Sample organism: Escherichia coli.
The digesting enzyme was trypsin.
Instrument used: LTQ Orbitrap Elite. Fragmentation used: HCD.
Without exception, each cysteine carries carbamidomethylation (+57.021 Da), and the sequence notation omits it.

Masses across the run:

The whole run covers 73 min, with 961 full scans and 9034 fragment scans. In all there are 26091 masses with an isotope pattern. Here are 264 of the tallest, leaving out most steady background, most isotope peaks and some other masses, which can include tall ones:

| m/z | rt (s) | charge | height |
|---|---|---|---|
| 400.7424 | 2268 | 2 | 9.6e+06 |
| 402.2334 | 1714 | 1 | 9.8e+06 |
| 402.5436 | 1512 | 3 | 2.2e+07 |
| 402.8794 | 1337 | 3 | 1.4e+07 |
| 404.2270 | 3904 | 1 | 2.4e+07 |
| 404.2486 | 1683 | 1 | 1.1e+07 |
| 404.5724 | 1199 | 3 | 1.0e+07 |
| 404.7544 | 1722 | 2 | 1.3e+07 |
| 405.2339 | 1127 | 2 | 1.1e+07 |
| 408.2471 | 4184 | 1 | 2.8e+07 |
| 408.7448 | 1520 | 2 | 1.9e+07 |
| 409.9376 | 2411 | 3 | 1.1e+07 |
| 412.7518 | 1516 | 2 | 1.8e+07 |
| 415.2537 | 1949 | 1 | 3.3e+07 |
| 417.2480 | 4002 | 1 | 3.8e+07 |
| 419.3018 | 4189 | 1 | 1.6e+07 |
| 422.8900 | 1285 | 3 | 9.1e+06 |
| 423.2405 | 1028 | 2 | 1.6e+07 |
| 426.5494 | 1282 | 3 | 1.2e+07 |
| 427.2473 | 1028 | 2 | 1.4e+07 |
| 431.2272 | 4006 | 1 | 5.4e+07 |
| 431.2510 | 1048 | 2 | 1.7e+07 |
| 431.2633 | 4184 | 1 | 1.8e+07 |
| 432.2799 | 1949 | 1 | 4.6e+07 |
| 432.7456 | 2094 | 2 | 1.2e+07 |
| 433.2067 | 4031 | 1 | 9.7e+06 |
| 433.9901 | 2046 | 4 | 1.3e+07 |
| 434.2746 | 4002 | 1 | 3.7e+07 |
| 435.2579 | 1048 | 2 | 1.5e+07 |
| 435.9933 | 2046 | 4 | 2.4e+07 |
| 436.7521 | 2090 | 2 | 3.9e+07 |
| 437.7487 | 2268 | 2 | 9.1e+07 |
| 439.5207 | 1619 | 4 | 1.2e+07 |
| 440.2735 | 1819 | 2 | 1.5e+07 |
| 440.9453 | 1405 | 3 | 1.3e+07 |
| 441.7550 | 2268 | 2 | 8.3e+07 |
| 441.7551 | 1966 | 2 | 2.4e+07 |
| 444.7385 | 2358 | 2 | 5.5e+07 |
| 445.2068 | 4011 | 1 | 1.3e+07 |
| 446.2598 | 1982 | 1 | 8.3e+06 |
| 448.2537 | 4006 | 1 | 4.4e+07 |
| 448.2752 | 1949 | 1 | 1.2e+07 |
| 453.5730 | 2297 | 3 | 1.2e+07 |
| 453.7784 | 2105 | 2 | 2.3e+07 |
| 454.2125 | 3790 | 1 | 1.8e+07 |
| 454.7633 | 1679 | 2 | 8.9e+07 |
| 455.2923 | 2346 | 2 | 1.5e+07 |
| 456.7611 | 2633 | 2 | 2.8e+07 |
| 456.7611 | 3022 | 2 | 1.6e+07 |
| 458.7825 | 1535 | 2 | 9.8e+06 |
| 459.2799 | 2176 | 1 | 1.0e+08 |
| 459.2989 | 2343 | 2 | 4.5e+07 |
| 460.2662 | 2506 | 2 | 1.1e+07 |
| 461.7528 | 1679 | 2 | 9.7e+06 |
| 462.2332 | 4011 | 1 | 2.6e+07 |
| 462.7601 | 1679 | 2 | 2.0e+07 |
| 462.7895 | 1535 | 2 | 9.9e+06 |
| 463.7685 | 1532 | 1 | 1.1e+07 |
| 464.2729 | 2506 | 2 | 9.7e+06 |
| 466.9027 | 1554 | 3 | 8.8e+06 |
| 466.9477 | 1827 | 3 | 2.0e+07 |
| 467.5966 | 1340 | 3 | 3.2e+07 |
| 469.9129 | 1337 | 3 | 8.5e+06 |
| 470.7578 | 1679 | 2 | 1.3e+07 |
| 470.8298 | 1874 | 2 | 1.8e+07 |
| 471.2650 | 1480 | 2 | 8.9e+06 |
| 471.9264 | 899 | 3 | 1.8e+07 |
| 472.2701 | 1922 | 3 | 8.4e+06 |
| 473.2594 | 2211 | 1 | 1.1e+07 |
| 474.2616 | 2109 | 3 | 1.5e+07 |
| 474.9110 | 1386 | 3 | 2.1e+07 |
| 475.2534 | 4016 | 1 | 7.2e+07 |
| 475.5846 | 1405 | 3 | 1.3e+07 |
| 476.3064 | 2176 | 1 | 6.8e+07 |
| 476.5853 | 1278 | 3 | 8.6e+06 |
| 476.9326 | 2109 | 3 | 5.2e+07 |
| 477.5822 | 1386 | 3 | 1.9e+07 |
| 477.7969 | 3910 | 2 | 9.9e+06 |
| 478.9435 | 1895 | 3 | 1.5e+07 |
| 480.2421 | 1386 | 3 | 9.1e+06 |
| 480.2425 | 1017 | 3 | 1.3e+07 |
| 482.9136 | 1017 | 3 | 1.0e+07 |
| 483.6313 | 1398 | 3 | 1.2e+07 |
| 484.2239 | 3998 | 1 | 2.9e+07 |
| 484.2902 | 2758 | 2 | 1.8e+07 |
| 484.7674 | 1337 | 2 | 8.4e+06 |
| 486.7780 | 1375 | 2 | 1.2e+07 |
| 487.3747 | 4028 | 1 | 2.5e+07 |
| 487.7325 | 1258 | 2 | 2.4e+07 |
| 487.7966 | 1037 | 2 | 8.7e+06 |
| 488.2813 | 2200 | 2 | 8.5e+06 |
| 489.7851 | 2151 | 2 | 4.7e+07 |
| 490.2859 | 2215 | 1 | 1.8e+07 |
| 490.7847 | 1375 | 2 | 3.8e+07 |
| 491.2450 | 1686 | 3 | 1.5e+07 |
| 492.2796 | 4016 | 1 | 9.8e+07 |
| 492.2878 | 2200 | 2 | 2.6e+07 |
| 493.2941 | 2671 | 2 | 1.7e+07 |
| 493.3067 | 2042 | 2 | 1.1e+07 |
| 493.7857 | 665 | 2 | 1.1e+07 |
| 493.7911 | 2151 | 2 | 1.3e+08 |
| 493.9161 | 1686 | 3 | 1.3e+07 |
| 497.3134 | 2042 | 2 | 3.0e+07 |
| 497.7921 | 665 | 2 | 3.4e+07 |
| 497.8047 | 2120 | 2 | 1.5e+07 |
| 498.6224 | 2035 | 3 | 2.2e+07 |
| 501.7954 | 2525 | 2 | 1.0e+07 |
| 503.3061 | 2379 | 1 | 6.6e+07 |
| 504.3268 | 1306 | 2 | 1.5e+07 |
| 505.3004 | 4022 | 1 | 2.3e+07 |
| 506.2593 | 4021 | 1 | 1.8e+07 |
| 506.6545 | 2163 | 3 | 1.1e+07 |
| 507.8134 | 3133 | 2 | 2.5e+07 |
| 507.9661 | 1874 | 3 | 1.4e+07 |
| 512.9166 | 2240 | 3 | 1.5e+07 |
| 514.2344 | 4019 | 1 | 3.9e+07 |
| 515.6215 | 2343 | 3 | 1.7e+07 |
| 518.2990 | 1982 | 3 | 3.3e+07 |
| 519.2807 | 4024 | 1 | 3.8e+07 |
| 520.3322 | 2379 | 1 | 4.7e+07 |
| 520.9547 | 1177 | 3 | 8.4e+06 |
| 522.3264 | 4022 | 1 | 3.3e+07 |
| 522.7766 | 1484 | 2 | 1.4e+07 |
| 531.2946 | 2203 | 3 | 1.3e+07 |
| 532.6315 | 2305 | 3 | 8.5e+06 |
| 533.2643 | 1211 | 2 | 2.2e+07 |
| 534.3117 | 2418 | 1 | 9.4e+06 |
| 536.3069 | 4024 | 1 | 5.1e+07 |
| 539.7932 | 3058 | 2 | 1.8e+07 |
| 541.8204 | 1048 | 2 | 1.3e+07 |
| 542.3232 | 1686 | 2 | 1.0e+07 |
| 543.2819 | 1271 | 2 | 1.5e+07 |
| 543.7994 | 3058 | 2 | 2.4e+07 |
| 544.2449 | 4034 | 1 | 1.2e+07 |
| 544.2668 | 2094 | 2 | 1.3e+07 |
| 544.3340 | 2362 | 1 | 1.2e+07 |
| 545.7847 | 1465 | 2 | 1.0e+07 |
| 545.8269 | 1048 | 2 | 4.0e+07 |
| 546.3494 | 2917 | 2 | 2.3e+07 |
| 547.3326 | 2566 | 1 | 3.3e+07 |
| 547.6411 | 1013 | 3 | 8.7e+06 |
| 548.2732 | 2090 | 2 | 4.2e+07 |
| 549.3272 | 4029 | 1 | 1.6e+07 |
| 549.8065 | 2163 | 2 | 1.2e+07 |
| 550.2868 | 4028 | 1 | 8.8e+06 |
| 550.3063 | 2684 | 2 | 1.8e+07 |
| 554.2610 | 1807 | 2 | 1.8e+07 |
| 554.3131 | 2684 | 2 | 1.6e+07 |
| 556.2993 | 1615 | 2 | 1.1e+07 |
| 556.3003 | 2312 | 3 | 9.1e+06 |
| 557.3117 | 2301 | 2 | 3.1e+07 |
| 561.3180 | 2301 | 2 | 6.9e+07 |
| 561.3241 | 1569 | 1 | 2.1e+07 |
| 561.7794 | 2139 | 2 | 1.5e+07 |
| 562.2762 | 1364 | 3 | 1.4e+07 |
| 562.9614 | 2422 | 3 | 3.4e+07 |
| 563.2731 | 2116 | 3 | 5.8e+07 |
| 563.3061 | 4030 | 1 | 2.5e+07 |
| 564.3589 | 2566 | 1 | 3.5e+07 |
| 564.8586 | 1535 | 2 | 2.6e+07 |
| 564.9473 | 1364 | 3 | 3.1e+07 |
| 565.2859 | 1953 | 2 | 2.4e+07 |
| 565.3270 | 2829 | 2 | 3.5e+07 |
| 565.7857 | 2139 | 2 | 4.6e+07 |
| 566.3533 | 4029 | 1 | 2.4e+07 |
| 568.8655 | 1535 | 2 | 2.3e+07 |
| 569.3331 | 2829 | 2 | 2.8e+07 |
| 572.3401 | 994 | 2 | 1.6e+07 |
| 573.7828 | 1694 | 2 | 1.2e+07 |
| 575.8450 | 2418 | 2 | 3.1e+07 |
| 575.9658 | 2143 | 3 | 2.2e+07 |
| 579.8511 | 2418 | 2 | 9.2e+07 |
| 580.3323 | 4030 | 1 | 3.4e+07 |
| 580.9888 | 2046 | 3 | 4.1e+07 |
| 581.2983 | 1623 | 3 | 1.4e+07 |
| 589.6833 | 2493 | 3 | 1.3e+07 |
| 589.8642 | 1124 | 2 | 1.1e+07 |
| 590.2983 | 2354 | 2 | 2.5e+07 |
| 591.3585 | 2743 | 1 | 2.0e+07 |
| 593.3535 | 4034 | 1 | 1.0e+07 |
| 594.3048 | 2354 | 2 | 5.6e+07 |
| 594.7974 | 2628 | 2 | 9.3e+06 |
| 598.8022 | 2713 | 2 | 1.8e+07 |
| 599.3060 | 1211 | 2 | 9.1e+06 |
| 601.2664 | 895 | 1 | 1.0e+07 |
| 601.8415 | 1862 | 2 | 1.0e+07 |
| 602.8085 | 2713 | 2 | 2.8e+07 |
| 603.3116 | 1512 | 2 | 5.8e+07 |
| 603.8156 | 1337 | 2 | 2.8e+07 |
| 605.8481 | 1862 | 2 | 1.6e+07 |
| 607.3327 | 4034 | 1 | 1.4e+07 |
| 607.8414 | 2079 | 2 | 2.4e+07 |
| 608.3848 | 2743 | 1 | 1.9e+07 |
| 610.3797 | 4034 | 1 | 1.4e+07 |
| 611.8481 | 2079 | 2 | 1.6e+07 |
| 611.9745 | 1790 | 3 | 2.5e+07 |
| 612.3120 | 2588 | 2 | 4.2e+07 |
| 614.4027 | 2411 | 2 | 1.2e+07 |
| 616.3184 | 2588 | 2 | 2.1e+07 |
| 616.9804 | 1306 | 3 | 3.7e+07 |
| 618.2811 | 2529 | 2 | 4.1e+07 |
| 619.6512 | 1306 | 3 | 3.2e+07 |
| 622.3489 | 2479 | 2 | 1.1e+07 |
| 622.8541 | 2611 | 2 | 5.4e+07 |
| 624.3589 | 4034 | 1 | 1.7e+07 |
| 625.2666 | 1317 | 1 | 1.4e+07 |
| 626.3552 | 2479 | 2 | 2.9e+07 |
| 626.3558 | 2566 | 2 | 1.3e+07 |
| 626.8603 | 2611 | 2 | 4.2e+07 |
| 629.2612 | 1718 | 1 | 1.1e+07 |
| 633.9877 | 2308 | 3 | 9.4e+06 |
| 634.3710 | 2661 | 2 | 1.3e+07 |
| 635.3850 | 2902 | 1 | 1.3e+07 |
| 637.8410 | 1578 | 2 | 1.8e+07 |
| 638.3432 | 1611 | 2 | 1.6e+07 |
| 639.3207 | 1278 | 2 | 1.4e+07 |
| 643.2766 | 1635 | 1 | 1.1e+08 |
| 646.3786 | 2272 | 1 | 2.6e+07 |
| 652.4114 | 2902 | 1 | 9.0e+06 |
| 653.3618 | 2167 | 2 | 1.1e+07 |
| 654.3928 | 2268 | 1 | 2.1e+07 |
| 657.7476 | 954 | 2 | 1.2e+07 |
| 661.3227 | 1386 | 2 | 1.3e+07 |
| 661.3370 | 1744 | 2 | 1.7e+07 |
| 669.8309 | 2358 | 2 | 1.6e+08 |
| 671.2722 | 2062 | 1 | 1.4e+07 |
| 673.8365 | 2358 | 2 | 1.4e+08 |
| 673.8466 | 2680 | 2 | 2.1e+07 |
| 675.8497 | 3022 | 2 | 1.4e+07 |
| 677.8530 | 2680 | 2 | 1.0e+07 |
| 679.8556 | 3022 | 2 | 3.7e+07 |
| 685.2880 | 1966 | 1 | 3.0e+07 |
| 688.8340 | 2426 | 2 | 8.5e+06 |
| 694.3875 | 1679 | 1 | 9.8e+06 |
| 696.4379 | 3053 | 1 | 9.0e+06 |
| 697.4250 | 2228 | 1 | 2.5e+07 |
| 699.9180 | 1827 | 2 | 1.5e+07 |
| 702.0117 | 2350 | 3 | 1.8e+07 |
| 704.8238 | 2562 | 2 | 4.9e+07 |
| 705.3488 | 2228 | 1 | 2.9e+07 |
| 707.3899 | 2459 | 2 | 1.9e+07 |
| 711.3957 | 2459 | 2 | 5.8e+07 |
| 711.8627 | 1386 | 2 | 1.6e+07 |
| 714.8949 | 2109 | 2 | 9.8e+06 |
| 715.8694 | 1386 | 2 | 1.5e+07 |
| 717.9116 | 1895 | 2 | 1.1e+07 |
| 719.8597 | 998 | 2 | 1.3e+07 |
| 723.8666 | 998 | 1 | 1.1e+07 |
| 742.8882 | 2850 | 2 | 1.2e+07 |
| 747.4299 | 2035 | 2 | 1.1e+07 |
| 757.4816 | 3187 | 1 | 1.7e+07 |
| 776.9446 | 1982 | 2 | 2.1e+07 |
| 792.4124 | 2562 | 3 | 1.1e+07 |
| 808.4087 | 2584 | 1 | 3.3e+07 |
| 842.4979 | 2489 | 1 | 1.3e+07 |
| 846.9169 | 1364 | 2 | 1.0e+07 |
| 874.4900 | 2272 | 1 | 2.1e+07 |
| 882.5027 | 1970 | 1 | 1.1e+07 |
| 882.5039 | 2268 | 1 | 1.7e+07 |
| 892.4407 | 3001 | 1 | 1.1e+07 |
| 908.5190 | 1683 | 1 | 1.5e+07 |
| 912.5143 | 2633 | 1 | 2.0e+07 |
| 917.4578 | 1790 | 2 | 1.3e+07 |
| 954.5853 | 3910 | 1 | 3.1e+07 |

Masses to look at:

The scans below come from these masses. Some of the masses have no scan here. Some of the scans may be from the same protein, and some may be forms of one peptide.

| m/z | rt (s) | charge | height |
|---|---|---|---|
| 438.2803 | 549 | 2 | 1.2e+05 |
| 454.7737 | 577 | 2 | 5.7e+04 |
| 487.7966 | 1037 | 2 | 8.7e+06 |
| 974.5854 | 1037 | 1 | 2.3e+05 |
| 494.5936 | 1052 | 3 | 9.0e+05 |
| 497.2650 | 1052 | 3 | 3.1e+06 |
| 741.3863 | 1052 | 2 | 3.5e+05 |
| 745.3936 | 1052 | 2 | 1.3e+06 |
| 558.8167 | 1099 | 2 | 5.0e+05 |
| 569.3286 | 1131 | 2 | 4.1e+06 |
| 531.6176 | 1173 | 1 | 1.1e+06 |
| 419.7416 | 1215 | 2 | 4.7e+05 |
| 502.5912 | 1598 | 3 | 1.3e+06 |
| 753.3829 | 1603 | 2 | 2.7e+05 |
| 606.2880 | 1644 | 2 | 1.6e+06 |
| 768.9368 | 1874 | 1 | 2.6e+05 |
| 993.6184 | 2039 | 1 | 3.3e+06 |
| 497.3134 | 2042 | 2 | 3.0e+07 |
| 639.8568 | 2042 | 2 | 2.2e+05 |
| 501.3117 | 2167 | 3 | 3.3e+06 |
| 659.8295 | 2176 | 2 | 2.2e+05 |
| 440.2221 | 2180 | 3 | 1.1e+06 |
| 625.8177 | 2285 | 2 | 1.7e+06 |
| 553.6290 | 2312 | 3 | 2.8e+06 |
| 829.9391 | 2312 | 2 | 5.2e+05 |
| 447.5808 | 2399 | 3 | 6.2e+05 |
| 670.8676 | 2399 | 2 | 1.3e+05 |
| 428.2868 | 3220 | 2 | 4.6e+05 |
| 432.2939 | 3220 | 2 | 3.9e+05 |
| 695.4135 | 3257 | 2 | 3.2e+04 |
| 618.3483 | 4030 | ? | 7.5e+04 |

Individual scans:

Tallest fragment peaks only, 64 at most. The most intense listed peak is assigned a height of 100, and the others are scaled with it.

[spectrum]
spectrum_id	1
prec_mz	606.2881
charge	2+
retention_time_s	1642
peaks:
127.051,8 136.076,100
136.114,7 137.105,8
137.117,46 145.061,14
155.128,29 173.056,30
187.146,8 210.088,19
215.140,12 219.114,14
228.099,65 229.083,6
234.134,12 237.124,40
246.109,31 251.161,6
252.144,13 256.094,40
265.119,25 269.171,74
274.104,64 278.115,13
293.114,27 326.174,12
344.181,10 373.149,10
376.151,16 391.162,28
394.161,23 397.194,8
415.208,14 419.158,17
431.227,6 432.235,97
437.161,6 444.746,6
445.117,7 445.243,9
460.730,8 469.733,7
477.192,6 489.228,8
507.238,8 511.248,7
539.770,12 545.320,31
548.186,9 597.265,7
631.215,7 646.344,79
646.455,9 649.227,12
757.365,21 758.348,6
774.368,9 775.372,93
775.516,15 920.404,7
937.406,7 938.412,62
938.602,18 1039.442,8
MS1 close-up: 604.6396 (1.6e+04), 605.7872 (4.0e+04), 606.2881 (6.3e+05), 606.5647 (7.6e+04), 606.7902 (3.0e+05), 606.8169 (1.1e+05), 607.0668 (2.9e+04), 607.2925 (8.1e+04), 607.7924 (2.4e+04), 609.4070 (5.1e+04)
Proposed peptide: DGTYETIYNK[Label:13C(6)15N(2)], probability 0.99
From: Putative ABC transporter arginine-binding protein 2 (artI, P30859)
What each peak is: 136.076: imm Y, 137.117: y1-H2O, 145.061: a2, 155.128: y1, 173.056: b2, 187.146: internal TI-CO, 215.140: internal TI, 237.124: internal TY-CO, 246.109: a3, 251.161: y2-H2O, 252.144: y2-NH3, 256.094: b3-H2O, 265.119: internal TY, 269.171: y2, 274.104: b3, 278.115: internal YN, 293.114: internal YE, 326.174: internal ETI-H2O, 344.181: internal ETI, 376.151: internal TYE-H2O, 394.161: internal TYE, 415.208: y3-NH3, 419.158: b4-H2O, 432.235: y3, 460.730: y7-H2O++, 539.770: y9-H2O++, 545.320: y4, 1039.442: b9-H2O

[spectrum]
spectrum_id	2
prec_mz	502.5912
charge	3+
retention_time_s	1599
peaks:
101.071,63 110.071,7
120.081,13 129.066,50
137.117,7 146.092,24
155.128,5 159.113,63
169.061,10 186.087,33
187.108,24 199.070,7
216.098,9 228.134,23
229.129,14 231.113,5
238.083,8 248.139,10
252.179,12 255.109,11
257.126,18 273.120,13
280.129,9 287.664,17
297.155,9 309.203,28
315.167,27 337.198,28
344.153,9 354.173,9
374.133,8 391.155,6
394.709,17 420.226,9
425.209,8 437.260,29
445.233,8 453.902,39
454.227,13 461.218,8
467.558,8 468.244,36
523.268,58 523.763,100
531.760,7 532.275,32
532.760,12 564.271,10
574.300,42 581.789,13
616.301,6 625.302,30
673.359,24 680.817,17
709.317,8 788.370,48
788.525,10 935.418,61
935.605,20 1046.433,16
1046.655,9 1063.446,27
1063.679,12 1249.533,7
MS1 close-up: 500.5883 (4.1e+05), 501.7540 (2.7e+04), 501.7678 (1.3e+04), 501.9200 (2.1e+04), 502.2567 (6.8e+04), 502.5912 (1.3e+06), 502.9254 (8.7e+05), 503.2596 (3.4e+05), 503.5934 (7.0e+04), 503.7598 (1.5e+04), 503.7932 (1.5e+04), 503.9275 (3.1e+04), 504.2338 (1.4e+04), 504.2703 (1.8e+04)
Proposed peptide: AGQSVQFDVHQGPK[Label:13C(6)15N(2)], probability 0.99
From: Cold shock-like protein CspD (cspD, P0A970)
What each peak is: 101.071: a2, 110.071: imm H, 120.081: imm F, 129.066: b2, 137.117: y1-H2O, 155.128: y1, 159.113: internal SV-CO, 186.087: internal GQ, 187.108: internal SV, 216.098: internal QS, 228.134: internal VQ, 229.129: a3, 252.179: y2, 255.109: internal GQS-H2O, 257.126: b3, 273.120: internal GQS, 287.664: y5++, 297.155: internal QSV-H2O, 309.203: y3, 315.167: internal QSV, 337.198: y6++, 344.153: b4, 394.709: y7++, 420.226: y4-NH3, 425.209: b5-H2O, 437.260: y4, 468.244: y8++, 523.268: y9-H2O++, 523.763: y9-NH3++, 532.275: y9++

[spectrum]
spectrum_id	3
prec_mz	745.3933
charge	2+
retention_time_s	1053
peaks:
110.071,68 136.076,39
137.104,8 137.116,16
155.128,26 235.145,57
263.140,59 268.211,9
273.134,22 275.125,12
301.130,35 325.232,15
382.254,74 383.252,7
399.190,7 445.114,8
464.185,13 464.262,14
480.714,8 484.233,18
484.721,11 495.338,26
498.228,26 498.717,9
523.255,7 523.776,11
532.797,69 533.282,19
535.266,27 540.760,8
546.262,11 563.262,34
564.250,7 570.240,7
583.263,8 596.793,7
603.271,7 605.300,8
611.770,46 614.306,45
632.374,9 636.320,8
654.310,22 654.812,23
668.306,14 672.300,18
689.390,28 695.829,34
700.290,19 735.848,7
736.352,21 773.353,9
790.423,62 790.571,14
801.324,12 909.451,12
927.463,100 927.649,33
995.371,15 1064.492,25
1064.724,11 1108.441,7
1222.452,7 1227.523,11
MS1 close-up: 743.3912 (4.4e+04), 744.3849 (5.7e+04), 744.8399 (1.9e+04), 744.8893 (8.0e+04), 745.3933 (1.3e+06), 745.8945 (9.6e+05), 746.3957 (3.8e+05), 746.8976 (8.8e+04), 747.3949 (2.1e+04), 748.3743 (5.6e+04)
Proposed peptide: VYYHHTGHIGGIK[Label:13C(6)15N(2)], probability 0.99
From: Large ribosomal subunit protein uL13 (rplM, P0AA12)
What each peak is: 110.071: imm H, 136.076: imm Y, 137.116: y1-H2O, 155.128: y1, 235.145: a2, 263.140: b2, 268.211: y2, 273.134: internal YH-CO, 275.125: internal HH, 301.130: internal YH, 325.232: y3, 382.254: y4, 383.252: y4 M+1, 464.185: internal YYH, 464.262: y9++, 495.338: y5, 498.228: b8++, 532.797: y10++, 535.266: a4, 563.262: b4

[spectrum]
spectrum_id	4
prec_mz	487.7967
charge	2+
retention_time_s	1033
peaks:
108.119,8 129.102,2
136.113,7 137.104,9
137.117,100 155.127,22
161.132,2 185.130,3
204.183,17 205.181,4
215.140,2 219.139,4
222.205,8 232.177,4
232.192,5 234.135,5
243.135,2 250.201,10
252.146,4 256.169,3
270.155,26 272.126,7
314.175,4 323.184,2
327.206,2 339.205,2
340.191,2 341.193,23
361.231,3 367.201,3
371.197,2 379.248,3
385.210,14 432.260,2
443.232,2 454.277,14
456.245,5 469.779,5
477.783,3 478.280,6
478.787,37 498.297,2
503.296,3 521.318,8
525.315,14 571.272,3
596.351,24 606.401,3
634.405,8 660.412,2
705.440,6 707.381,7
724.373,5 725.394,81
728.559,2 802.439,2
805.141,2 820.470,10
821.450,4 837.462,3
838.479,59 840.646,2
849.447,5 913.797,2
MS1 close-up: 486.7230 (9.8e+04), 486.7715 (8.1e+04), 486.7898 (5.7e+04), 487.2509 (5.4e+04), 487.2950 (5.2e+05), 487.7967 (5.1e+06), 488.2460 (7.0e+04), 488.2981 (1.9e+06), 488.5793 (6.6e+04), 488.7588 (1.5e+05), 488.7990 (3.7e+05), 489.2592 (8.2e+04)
Proposed peptide: K[Label:13C(6)15N(2)]IEAALADK[Label:13C(6)15N(2)], probability 0.99
From: Ribosome-recycling factor (frr, P0A807)
What each peak is: 137.117: y1-H2O, 155.127: y1, 185.130: internal AL, 215.140: internal IE-CO, 222.205: a2, 232.192: b2-H2O, 243.135: internal IE, 250.201: b2, 252.146: y2-H2O, 256.169: internal AAL, 270.155: y2, 272.126: internal EAA, 314.175: internal IEA, 323.184: y3-H2O, 327.206: internal AALA, 341.193: y3, 361.231: b3-H2O, 371.197: internal ALAD, 379.248: b3, 385.210: internal IEAA, 454.277: y4, 521.318: b5, 525.315: y5, 596.351: y6, 606.401: a6, 634.405: b6, 705.440: b7, 707.381: y7-H2O, 725.394: y7, 820.470: b8, 821.450: y8-NH3, 838.479: y8

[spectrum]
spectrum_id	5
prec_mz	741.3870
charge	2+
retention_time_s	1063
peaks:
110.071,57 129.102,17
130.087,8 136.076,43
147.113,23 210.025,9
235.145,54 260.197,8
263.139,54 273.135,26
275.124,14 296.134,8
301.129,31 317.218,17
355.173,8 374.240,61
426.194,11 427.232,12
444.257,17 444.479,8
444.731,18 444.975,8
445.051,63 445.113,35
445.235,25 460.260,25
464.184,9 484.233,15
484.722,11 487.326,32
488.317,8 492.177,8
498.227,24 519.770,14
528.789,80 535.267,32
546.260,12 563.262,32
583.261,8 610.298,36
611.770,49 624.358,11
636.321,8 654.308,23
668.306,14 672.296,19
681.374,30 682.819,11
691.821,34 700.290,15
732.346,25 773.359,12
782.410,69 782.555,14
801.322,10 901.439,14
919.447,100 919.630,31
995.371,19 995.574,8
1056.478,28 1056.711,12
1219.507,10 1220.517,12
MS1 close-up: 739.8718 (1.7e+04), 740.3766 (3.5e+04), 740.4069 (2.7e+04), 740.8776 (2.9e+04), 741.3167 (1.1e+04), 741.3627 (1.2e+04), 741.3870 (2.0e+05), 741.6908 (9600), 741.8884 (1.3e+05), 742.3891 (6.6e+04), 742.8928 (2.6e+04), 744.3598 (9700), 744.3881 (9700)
Against scan 3, this peptide measures about 8.01 Da lighter. Shared peaks include that scan's b2, b4 and b8++. Moved by the same mass: scan 3's y1 to 147.113, y2 to 260.197, y3 to 317.218, y4 to 374.240, y5 to 487.326.
Proposed peptide: VYYHHTGHIGGIK, probability 0.99
From: Large ribosomal subunit protein uL13 (rplM, P0AA12)
What each peak is: 110.071: imm H, 129.102: y1-H2O, 130.087: y1-NH3, 136.076: imm Y, 147.113: y1, 235.145: a2, 260.197: y2, 263.139: b2, 273.135: internal YH-CO, 275.124: internal HH, 296.134: internal HTG, 301.129: internal YH, 317.218: y3, 374.240: y4, 460.260: y9++, 487.326: y5, 498.227: b8++, 528.789: y10++, 535.267: a4, 563.262: b4

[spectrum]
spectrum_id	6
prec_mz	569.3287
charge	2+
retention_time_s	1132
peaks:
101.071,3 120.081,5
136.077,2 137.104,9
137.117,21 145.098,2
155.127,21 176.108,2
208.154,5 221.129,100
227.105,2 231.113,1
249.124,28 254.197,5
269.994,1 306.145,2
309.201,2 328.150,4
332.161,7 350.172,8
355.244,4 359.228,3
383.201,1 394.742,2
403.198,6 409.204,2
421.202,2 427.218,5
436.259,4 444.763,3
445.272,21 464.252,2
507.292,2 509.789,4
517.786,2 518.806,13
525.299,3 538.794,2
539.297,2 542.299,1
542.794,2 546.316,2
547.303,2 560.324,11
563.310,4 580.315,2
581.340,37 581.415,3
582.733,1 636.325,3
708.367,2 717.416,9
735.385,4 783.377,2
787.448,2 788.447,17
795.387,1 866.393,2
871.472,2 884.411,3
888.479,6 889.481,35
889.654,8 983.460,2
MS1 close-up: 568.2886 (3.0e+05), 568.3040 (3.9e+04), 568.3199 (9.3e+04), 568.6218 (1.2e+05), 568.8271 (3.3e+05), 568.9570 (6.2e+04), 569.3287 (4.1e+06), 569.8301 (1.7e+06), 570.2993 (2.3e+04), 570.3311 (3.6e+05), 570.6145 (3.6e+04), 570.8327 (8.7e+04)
Proposed peptide: TFTAK[Label:13C(6)15N(2)]PETVK[Label:13C(6)15N(2)], probability 0.99
From: Large ribosomal subunit protein uL13 (rplM, P0AA12)
What each peak is: 120.081: imm F, 137.117: y1-H2O, 155.127: y1, 208.154: internal AK[Label:13C(6)15N(2)], 221.129: a2, 227.105: internal PE, 231.113: b2-H2O, 249.124: b2, 254.197: y2, 309.201: internal TAK[Label:13C(6)15N(2)], 328.150: internal PET, 332.161: b3-H2O, 350.172: b3, 355.244: y3, 359.228: y6++, 383.201: b7-H2O++, 403.198: b4-H2O, 427.218: internal PETV, 445.272: y8++, 518.806: y9++, 560.324: prec-H2O++, 581.340: y5

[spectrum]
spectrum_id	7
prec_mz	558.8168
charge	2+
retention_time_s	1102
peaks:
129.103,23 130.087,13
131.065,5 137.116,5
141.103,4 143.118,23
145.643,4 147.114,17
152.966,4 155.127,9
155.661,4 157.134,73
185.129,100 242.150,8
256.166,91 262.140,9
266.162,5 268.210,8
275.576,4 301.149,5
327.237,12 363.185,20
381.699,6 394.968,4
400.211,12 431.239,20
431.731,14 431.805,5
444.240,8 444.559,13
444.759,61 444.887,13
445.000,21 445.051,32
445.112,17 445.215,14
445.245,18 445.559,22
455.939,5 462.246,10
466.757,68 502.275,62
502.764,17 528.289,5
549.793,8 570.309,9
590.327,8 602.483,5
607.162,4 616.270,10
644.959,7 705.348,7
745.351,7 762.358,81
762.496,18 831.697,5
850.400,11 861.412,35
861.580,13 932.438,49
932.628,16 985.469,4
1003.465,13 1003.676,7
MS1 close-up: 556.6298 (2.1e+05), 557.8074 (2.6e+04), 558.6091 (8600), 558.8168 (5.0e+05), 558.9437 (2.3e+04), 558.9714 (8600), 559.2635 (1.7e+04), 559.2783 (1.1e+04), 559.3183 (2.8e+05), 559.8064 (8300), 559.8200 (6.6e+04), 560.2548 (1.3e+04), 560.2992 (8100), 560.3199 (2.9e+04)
Proposed peptide: LAAVGDKVTDK, probability 0.99
From: Putative ABC transporter arginine-binding protein 2 (artI, P30859)
What each peak is: 129.103: y1-H2O, 130.087: y1-NH3, 147.114: y1, 157.134: a2, 185.129: b2, 242.150: internal AAV, 256.166: b3, 262.140: y2, 301.149: internal GDK, 363.185: y3, 381.699: y7++, 431.239: y8++, 444.240: y4-H2O, 466.757: y9++, 502.275: y10++

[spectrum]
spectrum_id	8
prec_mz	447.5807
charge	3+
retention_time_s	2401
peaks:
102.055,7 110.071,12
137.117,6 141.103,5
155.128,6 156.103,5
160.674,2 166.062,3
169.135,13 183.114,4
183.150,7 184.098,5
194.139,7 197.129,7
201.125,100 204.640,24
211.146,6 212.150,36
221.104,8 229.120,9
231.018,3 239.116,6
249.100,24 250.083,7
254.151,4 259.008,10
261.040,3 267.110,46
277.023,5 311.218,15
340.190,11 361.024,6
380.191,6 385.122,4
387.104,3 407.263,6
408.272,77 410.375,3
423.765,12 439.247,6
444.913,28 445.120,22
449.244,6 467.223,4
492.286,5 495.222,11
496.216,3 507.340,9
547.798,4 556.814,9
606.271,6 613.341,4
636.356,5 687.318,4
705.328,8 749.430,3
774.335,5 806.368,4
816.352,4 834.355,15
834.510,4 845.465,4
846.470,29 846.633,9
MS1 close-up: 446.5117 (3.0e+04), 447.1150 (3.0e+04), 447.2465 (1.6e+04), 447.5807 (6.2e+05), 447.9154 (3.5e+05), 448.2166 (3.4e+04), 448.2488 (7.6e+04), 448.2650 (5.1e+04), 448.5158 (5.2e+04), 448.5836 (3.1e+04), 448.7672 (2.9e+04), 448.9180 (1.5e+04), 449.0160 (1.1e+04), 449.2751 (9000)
Proposed peptide: DLEHPIEVPVGK[Label:13C(6)15N(2)], probability 0.99
From: ATP synthase subunit beta (atpD, P0ABB6)
What each peak is: 102.055: imm E, 110.071: imm H, 137.117: y1-H2O, 155.128: y1, 169.135: internal VP-CO, 183.150: internal PI-CO, 194.139: y2-H2O, 197.129: internal VP, 201.125: a2, 204.640: y4++, 211.146: internal PI, 212.150: y2, 229.120: b2, 239.116: internal EH-CO, 249.100: internal EH-H2O, 254.151: internal PVG, 267.110: internal EH, 311.218: y3, 340.190: internal PIE, 380.191: internal LEH, 408.272: y4, 423.765: y8++, 467.223: a4, 492.286: y9++, 495.222: b4, 507.340: y5, 556.814: y10++

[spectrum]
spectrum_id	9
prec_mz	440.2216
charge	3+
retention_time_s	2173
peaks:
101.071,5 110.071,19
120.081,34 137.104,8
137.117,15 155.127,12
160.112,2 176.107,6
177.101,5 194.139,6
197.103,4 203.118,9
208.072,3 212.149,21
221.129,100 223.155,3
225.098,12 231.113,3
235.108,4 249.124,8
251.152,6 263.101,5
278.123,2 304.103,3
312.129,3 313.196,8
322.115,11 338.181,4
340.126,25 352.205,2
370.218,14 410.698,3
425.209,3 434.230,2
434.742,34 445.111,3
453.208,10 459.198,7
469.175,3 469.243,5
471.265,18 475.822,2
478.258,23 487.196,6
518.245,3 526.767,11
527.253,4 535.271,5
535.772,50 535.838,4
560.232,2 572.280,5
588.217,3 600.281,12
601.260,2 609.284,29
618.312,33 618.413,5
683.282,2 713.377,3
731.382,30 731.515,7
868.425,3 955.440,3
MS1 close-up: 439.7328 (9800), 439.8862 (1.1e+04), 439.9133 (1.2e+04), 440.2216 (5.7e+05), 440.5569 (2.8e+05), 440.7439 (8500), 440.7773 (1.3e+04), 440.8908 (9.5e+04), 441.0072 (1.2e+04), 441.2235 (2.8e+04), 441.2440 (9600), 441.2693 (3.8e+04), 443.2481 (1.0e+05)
Proposed peptide: TFDSHLFTGTGK[Label:13C(6)15N(2)], probability 0.99
From: Thiazole synthase (thiG, P58263)
What each peak is: 110.071: imm H, 120.081: imm F, 137.117: y1-H2O, 155.127: y1, 177.101: y4-NH3++, 194.139: y2-H2O, 197.103: internal SH-CO, 212.149: y2, 221.129: a2, 223.155: internal HL-CO, 225.098: internal SH, 231.113: b2-H2O, 235.108: internal FD-CO, 249.124: b2, 251.152: internal HL, 263.101: internal FD, 313.196: y3, 322.115: internal DSH-H2O, 338.181: internal SHL, 340.126: internal DSH, 352.205: y4-H2O, 370.218: y4, 434.742: y8++, 453.208: internal DSHL, 471.265: y5, 478.258: y9++, 487.196: internal FDSH, 526.767: y10-H2O++, 527.253: y10-NH3++, 535.772: y10++

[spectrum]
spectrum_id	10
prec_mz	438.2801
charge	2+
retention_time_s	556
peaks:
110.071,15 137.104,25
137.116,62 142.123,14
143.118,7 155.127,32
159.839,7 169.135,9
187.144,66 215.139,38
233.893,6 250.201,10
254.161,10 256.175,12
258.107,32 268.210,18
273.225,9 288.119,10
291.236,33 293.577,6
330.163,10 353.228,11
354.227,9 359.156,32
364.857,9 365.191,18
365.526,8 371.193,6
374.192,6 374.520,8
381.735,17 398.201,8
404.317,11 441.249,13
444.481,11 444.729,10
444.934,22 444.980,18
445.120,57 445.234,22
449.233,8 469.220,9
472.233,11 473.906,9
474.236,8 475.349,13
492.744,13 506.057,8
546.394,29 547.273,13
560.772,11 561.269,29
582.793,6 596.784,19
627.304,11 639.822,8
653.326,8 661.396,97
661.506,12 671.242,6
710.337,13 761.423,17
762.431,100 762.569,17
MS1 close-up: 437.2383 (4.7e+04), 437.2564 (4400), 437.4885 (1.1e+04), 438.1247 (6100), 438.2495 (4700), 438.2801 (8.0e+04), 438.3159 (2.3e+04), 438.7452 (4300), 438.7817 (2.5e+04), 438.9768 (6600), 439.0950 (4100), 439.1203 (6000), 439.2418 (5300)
Proposed peptide: LTDAAIK[Label:13C(6)15N(2)]K[Label:13C(6)15N(2)], probability 0.99
From: Ribosome-recycling factor (frr, P0A807)
What each peak is: 137.116: y1-H2O, 155.127: y1, 187.144: a2, 215.139: b2, 258.107: internal DAA, 273.225: y2-H2O, 288.119: internal TDA, 291.236: y2, 330.163: b3, 359.156: internal TDAA, 371.193: internal DAAI, 381.735: y7++, 404.317: y3, 472.233: b5, 475.349: y4, 546.394: y5, 661.396: y6

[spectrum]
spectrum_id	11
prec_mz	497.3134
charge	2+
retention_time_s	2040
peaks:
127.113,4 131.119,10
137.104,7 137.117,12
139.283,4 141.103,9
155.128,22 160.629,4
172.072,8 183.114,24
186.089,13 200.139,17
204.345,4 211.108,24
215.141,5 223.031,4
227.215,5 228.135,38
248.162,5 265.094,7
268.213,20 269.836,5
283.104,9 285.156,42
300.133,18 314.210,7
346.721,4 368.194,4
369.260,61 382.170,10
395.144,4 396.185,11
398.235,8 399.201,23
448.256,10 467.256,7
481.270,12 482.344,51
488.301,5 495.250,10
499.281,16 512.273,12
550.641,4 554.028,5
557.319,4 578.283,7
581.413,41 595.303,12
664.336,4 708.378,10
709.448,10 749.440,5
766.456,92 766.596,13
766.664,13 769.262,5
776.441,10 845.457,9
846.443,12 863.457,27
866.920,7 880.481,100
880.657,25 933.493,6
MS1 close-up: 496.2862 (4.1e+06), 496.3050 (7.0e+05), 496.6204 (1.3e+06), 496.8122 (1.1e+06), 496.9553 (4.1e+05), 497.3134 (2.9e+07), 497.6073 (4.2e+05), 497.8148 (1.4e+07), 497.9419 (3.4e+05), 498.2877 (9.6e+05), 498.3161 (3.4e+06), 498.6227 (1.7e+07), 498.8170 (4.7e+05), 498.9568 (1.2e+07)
Proposed peptide: INGQVITIK[Label:13C(6)15N(2)], probability 0.99
From: Large ribosomal subunit protein uL6 (rplF, P0AG57)
What each peak is: 137.117: y1-H2O, 155.128: y1, 200.139: a2, 211.108: b2-NH3, 228.135: b2, 268.213: y2, 285.156: b3, 300.133: internal NGQ, 314.210: internal VIT, 369.260: y3, 396.185: b4-NH3, 398.235: internal GQVI, 399.201: internal NGQV, 482.344: y4, 581.413: y5

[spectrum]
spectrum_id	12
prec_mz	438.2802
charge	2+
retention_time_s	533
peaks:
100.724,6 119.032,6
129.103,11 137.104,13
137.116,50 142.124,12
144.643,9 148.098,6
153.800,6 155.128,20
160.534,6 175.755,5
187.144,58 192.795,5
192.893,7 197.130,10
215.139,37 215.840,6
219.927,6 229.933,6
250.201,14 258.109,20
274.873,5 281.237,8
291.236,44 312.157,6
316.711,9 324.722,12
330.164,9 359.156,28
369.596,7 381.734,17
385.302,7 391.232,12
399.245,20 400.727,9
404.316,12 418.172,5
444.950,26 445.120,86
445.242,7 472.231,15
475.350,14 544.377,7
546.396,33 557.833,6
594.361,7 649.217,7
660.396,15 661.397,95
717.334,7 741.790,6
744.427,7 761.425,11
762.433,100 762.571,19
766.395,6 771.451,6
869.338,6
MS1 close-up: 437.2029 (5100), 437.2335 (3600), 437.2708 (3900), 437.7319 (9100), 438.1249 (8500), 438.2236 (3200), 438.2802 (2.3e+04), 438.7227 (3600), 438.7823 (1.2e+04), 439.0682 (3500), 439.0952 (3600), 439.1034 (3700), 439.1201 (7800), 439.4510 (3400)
The same precursor as scan 10 and at about the same time. Shared peaks include that scan's b5, y1, y2, y3, y4, y5, y6 and y7++.
Proposed peptide: LTDAAIK[Label:13C(6)15N(2)]K[Label:13C(6)15N(2)], probability 0.99
From: Ribosome-recycling factor (frr, P0A807)
What each peak is: 137.116: y1-H2O, 155.128: y1, 187.144: a2, 197.130: b2-H2O, 215.139: b2, 258.109: internal DAA, 291.236: y2, 312.157: b3-H2O, 330.164: b3, 359.156: internal TDAA, 381.734: y7++, 404.316: y3, 472.231: b5, 475.350: y4, 546.396: y5, 661.397: y6, 744.427: y7-H2O

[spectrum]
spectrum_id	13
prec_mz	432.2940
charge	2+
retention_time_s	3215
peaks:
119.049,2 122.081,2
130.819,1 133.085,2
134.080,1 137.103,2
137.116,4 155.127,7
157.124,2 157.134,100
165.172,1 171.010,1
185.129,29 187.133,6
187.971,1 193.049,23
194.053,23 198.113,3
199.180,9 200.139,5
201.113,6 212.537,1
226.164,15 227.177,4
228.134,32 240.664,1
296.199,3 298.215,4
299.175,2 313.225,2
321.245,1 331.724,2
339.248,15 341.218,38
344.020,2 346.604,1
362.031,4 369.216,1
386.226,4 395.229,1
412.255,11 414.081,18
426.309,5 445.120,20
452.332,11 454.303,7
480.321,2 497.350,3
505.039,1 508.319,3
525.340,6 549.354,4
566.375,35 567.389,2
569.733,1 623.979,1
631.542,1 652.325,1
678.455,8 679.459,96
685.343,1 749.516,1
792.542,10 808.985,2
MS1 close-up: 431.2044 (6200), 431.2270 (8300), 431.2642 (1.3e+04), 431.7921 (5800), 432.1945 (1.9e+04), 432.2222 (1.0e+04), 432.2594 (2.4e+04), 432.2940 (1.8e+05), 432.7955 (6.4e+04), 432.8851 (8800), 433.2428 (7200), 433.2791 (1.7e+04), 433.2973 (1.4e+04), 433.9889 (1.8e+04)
Proposed peptide: ALLNLLAK[Label:13C(6)15N(2)], probability 0.99
From: T-protein (tyrA, P07023)
What each peak is: 137.116: y1-H2O, 155.127: y1, 157.134: a2, 185.129: b2, 199.180: internal LL-CO, 200.139: internal LN-CO, 226.164: y2, 227.177: internal LL, 228.134: internal LN, 298.215: b3, 339.248: y3, 341.218: internal LLN, 395.229: b4-NH3, 412.255: b4, 452.332: y4, 454.303: internal LLNL, 497.350: a5, 525.340: b5, 549.354: y5-NH3, 566.375: y5, 679.459: y6, 792.542: y7

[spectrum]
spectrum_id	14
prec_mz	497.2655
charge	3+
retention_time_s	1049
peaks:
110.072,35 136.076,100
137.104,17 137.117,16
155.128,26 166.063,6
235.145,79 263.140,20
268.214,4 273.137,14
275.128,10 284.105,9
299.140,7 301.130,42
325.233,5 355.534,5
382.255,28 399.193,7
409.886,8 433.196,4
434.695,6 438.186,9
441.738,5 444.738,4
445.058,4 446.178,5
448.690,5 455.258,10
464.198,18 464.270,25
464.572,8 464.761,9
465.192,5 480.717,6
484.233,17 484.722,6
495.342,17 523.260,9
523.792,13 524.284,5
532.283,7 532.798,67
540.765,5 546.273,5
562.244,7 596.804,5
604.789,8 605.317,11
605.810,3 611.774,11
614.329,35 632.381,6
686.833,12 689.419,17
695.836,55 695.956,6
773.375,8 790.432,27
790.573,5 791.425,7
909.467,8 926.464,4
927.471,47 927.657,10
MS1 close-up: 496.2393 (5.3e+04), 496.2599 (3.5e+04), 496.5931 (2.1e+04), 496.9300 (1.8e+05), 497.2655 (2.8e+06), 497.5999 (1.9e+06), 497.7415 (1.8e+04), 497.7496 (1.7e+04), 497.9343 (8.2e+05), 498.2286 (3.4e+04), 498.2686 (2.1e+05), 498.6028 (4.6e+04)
The same neutral mass as scan 3, in a different charge state and at about the same time. Recurring here: scan 3's b2, y1, y2, y3, y4, y5, y9++ and y10++.
Proposed peptide: VYYHHTGHIGGIK[Label:13C(6)15N(2)], probability 0.99
From: Large ribosomal subunit protein uL13 (rplM, P0AA12)
What each peak is: 110.072: imm H, 136.076: imm Y, 137.117: y1-H2O, 155.128: y1, 235.145: a2, 263.140: b2, 268.214: y2, 273.137: b4-H2O++, 275.128: internal HH, 301.130: internal YH, 325.233: y3, 355.534: y10+++, 382.255: y4, 409.886: y11+++, 433.196: internal HHTG, 438.186: internal YHH, 455.258: y9-H2O++, 464.198: internal YYH, 464.270: y9++, 495.342: y5, 523.792: y10-H2O++, 524.284: y10-NH3++, 532.798: y10++, 605.317: y11-H2O++, 605.810: y11-NH3++, 614.329: y11++, 689.419: y7

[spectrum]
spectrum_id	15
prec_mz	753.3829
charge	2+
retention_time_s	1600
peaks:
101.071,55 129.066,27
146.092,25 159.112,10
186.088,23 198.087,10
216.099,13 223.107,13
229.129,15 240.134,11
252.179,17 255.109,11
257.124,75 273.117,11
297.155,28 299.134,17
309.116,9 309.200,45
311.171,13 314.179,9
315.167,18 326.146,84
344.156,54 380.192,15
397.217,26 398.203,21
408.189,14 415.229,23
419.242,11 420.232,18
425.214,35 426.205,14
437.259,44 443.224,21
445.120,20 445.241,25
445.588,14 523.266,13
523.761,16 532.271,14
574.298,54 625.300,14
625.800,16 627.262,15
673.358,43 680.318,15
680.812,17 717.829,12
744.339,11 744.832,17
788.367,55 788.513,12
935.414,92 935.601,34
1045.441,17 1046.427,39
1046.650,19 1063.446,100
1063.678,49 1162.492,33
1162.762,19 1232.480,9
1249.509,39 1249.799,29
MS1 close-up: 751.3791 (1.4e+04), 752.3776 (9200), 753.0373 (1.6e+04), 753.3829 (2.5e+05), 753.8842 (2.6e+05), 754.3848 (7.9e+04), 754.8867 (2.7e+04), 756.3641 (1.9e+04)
Same neutral mass as scan 2, in a different charge state and at about the same time. The peaks in common include scan 2's b2, b3, b4, y2, y3, y4 and y9++.
Proposed peptide: AGQSVQFDVHQGPK[Label:13C(6)15N(2)], probability 0.99
From: Cold shock-like protein CspD (cspD, P0A970)
What each peak is: 101.071: a2, 129.066: b2, 229.129: a3, 252.179: y2, 255.109: internal GQS-H2O, 257.124: b3, 273.117: internal GQS, 297.155: internal QSV-H2O, 309.200: y3, 315.167: internal QSV, 326.146: b4-H2O, 344.156: b4, 415.229: a5, 419.242: y4-H2O, 420.232: y4-NH3, 425.214: b5-H2O, 437.259: y4, 443.224: b5, 523.266: y9-H2O++, 523.761: y9-NH3++, 532.271: y9++

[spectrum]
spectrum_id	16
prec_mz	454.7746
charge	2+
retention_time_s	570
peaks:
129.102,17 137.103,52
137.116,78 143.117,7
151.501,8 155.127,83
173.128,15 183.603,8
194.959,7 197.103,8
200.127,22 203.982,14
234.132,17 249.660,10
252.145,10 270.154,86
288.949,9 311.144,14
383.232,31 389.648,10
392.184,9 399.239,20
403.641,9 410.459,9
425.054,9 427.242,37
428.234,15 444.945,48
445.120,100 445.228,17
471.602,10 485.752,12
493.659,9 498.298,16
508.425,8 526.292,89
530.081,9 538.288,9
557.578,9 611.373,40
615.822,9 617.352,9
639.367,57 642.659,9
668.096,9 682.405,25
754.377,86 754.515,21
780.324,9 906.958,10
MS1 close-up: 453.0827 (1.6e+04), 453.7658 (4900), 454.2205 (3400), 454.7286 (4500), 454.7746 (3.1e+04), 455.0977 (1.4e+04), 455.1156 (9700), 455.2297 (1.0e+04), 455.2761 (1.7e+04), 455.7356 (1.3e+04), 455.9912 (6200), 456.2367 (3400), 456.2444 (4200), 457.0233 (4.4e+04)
Proposed peptide: RILQHGGK, probability 0.90
From: Beta-phosphoglucomutase (ycjU, P77366)
What each peak is: 129.102: y1-H2O, 526.292: y5, 639.367: y6

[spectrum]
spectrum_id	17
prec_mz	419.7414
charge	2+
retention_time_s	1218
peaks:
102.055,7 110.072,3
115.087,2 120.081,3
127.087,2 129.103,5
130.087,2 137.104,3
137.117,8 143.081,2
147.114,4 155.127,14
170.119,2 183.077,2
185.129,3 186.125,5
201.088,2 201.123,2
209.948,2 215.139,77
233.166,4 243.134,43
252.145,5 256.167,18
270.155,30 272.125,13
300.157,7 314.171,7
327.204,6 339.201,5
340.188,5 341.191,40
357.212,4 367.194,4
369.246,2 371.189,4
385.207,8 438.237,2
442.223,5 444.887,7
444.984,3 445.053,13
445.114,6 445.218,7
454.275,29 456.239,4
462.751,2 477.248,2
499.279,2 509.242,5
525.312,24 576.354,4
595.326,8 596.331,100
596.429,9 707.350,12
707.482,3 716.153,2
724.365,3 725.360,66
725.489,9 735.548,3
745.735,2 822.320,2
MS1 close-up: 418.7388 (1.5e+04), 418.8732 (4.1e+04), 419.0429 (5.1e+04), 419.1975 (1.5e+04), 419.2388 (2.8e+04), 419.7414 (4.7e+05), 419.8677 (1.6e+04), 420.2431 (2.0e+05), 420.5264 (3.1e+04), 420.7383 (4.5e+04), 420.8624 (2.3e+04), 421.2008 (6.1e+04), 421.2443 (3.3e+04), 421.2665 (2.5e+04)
Relative to scan 4, this peptide measures about 136.11 Da lighter. Shared peaks include that scan's y1, y2, y3, y4 and y5. Shifted by that mass: that scan's b3 to 243.134 (b2 here), b5 to 385.207 (b4 here).
Proposed peptide: IEAALADK[Label:13C(6)15N(2)], probability 0.99
From: Ribosome-recycling factor (frr, P0A807)
What each peak is: 102.055: imm E, 115.087: internal AA-CO, 137.117: y1-H2O, 143.081: internal AA, 155.127: y1, 183.077: internal EA-H2O, 185.129: internal AL, 201.088: internal EA, 215.139: a2, 243.134: b2, 252.145: y2-H2O, 256.167: internal AAL, 270.155: y2, 272.125: internal EAA, 300.157: internal LAD, 314.171: b3, 327.204: internal AALA, 341.191: y3, 357.212: a4, 367.194: b4-H2O, 371.189: internal ALAD, 385.207: b4, 454.275: y4, 525.312: y5

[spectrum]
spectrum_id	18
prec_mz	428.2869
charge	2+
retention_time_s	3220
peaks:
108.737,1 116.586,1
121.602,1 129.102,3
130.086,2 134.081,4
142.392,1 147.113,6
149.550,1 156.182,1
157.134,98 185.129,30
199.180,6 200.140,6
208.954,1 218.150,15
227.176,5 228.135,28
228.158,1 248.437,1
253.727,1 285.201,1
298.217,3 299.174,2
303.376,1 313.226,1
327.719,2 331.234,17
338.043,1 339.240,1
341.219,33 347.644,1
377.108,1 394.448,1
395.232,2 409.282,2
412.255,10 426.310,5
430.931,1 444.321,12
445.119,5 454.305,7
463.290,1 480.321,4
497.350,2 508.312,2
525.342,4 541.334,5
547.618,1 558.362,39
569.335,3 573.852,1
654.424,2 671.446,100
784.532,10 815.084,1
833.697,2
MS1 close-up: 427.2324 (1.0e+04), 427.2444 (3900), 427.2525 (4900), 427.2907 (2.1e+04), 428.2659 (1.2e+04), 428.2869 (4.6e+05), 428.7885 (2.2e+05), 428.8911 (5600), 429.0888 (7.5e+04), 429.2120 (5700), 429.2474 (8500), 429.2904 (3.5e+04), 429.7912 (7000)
Compared with scan 13, the neutral mass is about 8.01 Da lighter. The peaks in common include scan 13's b2, b3, b4 and b5. Shifted by that mass: scan 13's y1 to 147.113, y2 to 218.150, y3 to 331.234, y4 to 444.321, y5 to 558.362.
Proposed peptide: ALLNLLAK, probability 0.99
From: T-protein (tyrA, P07023)
What each peak is: 129.102: y1-H2O, 130.086: y1-NH3, 147.113: y1, 157.134: a2, 185.129: b2, 199.180: internal LL-CO, 200.140: y2-H2O, 218.150: y2, 227.176: internal LL, 228.135: internal LN, 298.217: b3, 313.226: y3-H2O, 331.234: y3, 341.219: internal LLN, 395.232: b4-NH3, 412.255: b4, 426.310: y4-H2O, 444.321: y4, 454.305: internal LLNL, 497.350: a5, 508.312: b5-NH3, 525.342: b5, 541.334: y5-NH3, 558.362: y5, 654.424: y6-NH3, 671.446: y6, 784.532: y7

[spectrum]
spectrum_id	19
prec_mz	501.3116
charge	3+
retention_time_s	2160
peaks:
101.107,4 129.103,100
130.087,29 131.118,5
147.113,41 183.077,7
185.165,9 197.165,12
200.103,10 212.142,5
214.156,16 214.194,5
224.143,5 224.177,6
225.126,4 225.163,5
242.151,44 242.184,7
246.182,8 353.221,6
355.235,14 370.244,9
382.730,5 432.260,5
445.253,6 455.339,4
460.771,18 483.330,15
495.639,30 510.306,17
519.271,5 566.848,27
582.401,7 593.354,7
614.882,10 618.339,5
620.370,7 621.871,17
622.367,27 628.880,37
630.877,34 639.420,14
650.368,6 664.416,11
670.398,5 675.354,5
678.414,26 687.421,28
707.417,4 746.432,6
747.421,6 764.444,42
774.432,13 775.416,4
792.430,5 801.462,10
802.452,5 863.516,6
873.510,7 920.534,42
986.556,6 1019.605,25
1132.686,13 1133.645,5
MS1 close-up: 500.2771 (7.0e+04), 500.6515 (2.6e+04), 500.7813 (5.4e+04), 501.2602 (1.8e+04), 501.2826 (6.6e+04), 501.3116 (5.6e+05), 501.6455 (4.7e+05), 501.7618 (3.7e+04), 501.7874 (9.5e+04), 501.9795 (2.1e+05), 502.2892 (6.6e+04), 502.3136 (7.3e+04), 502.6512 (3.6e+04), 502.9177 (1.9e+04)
Proposed peptide: KLQLVGVGYRAAVK, probability 0.99
From: Large ribosomal subunit protein uL6 (rplF, P0AG57)
What each peak is: 101.107: a1, 129.103: y1-H2O, 130.087: y1-NH3, 147.113: y1, 214.156: internal LQ-CO, 214.194: a2, 224.177: b2-H2O, 225.163: b2-NH3, 242.151: internal LQ, 242.184: b2, 246.182: y2, 353.221: b3-NH3, 355.235: internal LQL, 370.244: b3, 432.260: y8++, 455.339: a4, 460.771: y9++, 483.330: b4, 495.639: prec-NH3+++, 510.306: y10++, 566.848: y11++, 582.401: b5, 620.370: b12-NH3++, 622.367: y12-NH3++, 628.880: b12++, 630.877: y12++, 639.420: b6, 678.414: b13++, 687.421: y13++, 707.417: y6, 747.421: y7-NH3, 764.444: y7, 863.516: y8, 920.534: y9, 1019.605: y10, 1132.686: y11

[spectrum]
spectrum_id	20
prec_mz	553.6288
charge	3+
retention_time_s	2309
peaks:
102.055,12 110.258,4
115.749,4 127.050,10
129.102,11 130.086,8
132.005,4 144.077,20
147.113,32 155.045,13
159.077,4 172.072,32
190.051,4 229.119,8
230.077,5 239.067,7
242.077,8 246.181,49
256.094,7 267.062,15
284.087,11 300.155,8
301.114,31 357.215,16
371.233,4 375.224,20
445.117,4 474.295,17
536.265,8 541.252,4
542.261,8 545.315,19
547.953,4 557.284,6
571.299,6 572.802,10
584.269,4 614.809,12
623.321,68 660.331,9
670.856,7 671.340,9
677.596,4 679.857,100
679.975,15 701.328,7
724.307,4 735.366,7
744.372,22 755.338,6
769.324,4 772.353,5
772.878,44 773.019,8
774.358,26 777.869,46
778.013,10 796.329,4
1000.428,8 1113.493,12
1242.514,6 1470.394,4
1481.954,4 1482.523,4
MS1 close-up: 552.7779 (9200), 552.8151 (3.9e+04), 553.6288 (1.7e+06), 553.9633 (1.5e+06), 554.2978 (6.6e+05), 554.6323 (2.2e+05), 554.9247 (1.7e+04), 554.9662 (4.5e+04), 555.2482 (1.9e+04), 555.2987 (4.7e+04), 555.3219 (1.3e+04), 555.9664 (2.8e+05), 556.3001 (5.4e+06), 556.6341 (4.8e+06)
Proposed peptide: NGELTRTLNDAVEVK, probability 0.99
From: Large ribosomal subunit protein uL6 (rplF, P0AG57)
What each peak is: 102.055: imm E, 129.102: y1-H2O, 130.086: y1-NH3, 144.077: a2, 147.113: y1, 155.045: b2-NH3, 172.072: b2, 229.119: internal VE, 230.077: internal ND, 246.181: y2, 284.087: b3-NH3, 300.155: internal GEL, 301.114: b3, 357.215: y3-H2O, 371.233: internal LTR, 375.224: y3, 474.295: y4, 545.315: y5, 547.953: prec-NH3+++, 572.802: y10++, 584.269: b11-H2O++, 614.809: y11-NH3++, 623.321: y11++, 660.331: y6, 670.856: y12-H2O++, 671.340: b6

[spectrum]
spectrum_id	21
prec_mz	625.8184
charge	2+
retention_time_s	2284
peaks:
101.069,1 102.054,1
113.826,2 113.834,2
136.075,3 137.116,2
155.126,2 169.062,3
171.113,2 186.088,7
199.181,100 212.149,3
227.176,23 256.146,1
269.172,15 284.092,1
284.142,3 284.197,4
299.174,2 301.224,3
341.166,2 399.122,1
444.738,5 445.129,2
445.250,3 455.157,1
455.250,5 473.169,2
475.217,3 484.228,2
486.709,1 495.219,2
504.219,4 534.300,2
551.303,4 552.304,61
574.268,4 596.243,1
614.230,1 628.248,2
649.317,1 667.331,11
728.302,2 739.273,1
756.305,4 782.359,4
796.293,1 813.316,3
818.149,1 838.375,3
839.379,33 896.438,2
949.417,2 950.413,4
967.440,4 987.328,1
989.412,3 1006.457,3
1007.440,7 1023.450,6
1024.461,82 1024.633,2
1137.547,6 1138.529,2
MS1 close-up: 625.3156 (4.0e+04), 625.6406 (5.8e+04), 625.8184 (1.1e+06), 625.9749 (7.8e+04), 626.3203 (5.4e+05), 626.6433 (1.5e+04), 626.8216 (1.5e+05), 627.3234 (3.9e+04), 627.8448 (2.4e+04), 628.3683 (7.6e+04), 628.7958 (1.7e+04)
Proposed peptide: LIGQGDDPWGGK[Label:13C(6)15N(2)], probability 0.99
From: Protein YceI (yceI, P0A8X3)
What each peak is: 101.069: imm Q, 137.116: y1-H2O, 155.126: y1, 171.113: internal IG, 186.088: internal GQ, 199.181: a2, 212.149: y2, 227.176: b2, 256.146: internal PW-CO, 269.172: y3, 284.142: internal PW, 284.197: b3, 299.174: internal IGQ, 341.166: internal PWG, 455.250: y4, 475.217: y9-H2O++, 484.228: y9++, 504.219: y10-NH3++, 552.304: y5, 649.317: y6-H2O, 667.331: y6, 782.359: y7, 839.379: y8, 950.413: y9-NH3, 967.440: y9, 1006.457: y10-H2O, 1007.440: y10-NH3, 1024.461: y10, 1137.547: y11

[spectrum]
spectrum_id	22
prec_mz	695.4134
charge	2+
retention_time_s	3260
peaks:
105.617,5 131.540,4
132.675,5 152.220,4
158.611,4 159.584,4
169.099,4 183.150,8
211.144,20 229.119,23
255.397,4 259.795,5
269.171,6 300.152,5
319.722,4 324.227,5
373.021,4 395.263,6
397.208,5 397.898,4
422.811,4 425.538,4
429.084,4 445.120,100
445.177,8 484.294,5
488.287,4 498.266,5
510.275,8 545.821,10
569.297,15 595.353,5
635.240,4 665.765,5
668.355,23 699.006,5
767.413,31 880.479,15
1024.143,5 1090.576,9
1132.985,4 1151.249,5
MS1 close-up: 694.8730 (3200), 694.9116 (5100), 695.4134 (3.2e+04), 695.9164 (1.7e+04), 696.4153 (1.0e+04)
Proposed peptide: LDAPLIVVATQGGK[Label:13C(6)15N(2)], probability 0.99
From: Pyruvate kinase I (pykF, P0AD62)
What each peak is: 229.119: b2, 269.171: y3, 300.152: b3, 324.227: internal PLI, 395.263: internal APLI, 397.208: b4, 488.287: y10-H2O++, 498.266: y5, 510.275: b5, 545.821: y11++, 569.297: y6, 668.355: y7, 767.413: y8

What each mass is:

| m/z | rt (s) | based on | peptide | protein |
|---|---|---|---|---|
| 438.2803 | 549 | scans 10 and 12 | LTDAAIK[Label:13C(6)15N(2)]K[Label:13C(6)15N(2)] | frr |
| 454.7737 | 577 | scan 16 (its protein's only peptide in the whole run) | RILQHGGK | ycjU (rests on one peptide) |
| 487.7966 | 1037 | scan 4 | K[Label:13C(6)15N(2)]IEAALADK[Label:13C(6)15N(2)] | frr |
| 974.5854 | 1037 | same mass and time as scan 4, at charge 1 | K[Label:13C(6)15N(2)]IEAALADK[Label:13C(6)15N(2)] | frr |
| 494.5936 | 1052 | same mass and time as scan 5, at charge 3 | VYYHHTGHIGGIK | rplM |
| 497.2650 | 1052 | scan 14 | VYYHHTGHIGGIK[Label:13C(6)15N(2)] | rplM |
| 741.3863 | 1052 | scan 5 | VYYHHTGHIGGIK | rplM |
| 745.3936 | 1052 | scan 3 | VYYHHTGHIGGIK[Label:13C(6)15N(2)] | rplM |
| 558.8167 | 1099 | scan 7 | LAAVGDKVTDK | artI |
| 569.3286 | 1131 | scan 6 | TFTAK[Label:13C(6)15N(2)]PETVK[Label:13C(6)15N(2)] | rplM |
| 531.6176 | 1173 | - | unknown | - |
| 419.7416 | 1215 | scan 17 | IEAALADK[Label:13C(6)15N(2)] | frr |
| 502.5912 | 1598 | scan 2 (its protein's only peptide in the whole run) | AGQSVQFDVHQGPK[Label:13C(6)15N(2)] | cspD (rests on one peptide) |
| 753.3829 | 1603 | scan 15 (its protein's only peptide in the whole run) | AGQSVQFDVHQGPK[Label:13C(6)15N(2)] | cspD (rests on one peptide) |
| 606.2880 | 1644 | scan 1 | DGTYETIYNK[Label:13C(6)15N(2)] | artI |
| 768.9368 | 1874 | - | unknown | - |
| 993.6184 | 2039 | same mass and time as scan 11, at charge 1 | INGQVITIK[Label:13C(6)15N(2)] | rplF |
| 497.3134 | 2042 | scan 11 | INGQVITIK[Label:13C(6)15N(2)] | rplF |
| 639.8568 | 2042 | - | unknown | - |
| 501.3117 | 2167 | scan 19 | KLQLVGVGYRAAVK | rplF |
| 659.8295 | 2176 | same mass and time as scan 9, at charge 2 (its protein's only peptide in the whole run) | TFDSHLFTGTGK[Label:13C(6)15N(2)] | thiG (rests on one peptide) |
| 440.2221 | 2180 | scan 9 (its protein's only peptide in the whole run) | TFDSHLFTGTGK[Label:13C(6)15N(2)] | thiG (rests on one peptide) |
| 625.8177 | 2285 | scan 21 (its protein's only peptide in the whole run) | LIGQGDDPWGGK[Label:13C(6)15N(2)] | yceI (rests on one peptide) |
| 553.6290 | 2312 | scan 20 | NGELTRTLNDAVEVK | rplF |
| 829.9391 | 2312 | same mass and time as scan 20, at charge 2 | NGELTRTLNDAVEVK | rplF |
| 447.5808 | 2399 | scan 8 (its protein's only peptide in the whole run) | DLEHPIEVPVGK[Label:13C(6)15N(2)] | atpD (rests on one peptide) |
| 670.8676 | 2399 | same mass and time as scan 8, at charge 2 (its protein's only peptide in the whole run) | DLEHPIEVPVGK[Label:13C(6)15N(2)] | atpD (rests on one peptide) |
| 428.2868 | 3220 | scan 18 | ALLNLLAK | tyrA |
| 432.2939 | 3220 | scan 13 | ALLNLLAK[Label:13C(6)15N(2)] | tyrA |
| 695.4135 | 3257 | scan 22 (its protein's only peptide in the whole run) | LDAPLIVVATQGGK[Label:13C(6)15N(2)] | pykF (rests on one peptide) |
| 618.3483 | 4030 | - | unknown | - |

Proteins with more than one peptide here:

- Scans 1 and 7: 2 peptides of Putative ABC transporter arginine-binding protein 2 (artI, P30859). These scans cover residues 188-198 and 230-239 of its 243 residues.
- Scans 3, 5, 6 and 14: 2 peptides of Large ribosomal subunit protein uL13 (rplM, P0AA12). These scans cover residues 3-12 and 73-85 of its 142 residues.
- Scans 4, 10, 12 and 17: 3 peptides of Ribosome-recycling factor (frr, P0A807). These scans cover residues 163-178 of its 185 residues.
- Scans 11, 19 and 20: 3 peptides of Large ribosomal subunit protein uL6 (rplF, P0AG57). These scans cover residues 19-27, 30-44 and 86-99 of its 177 residues.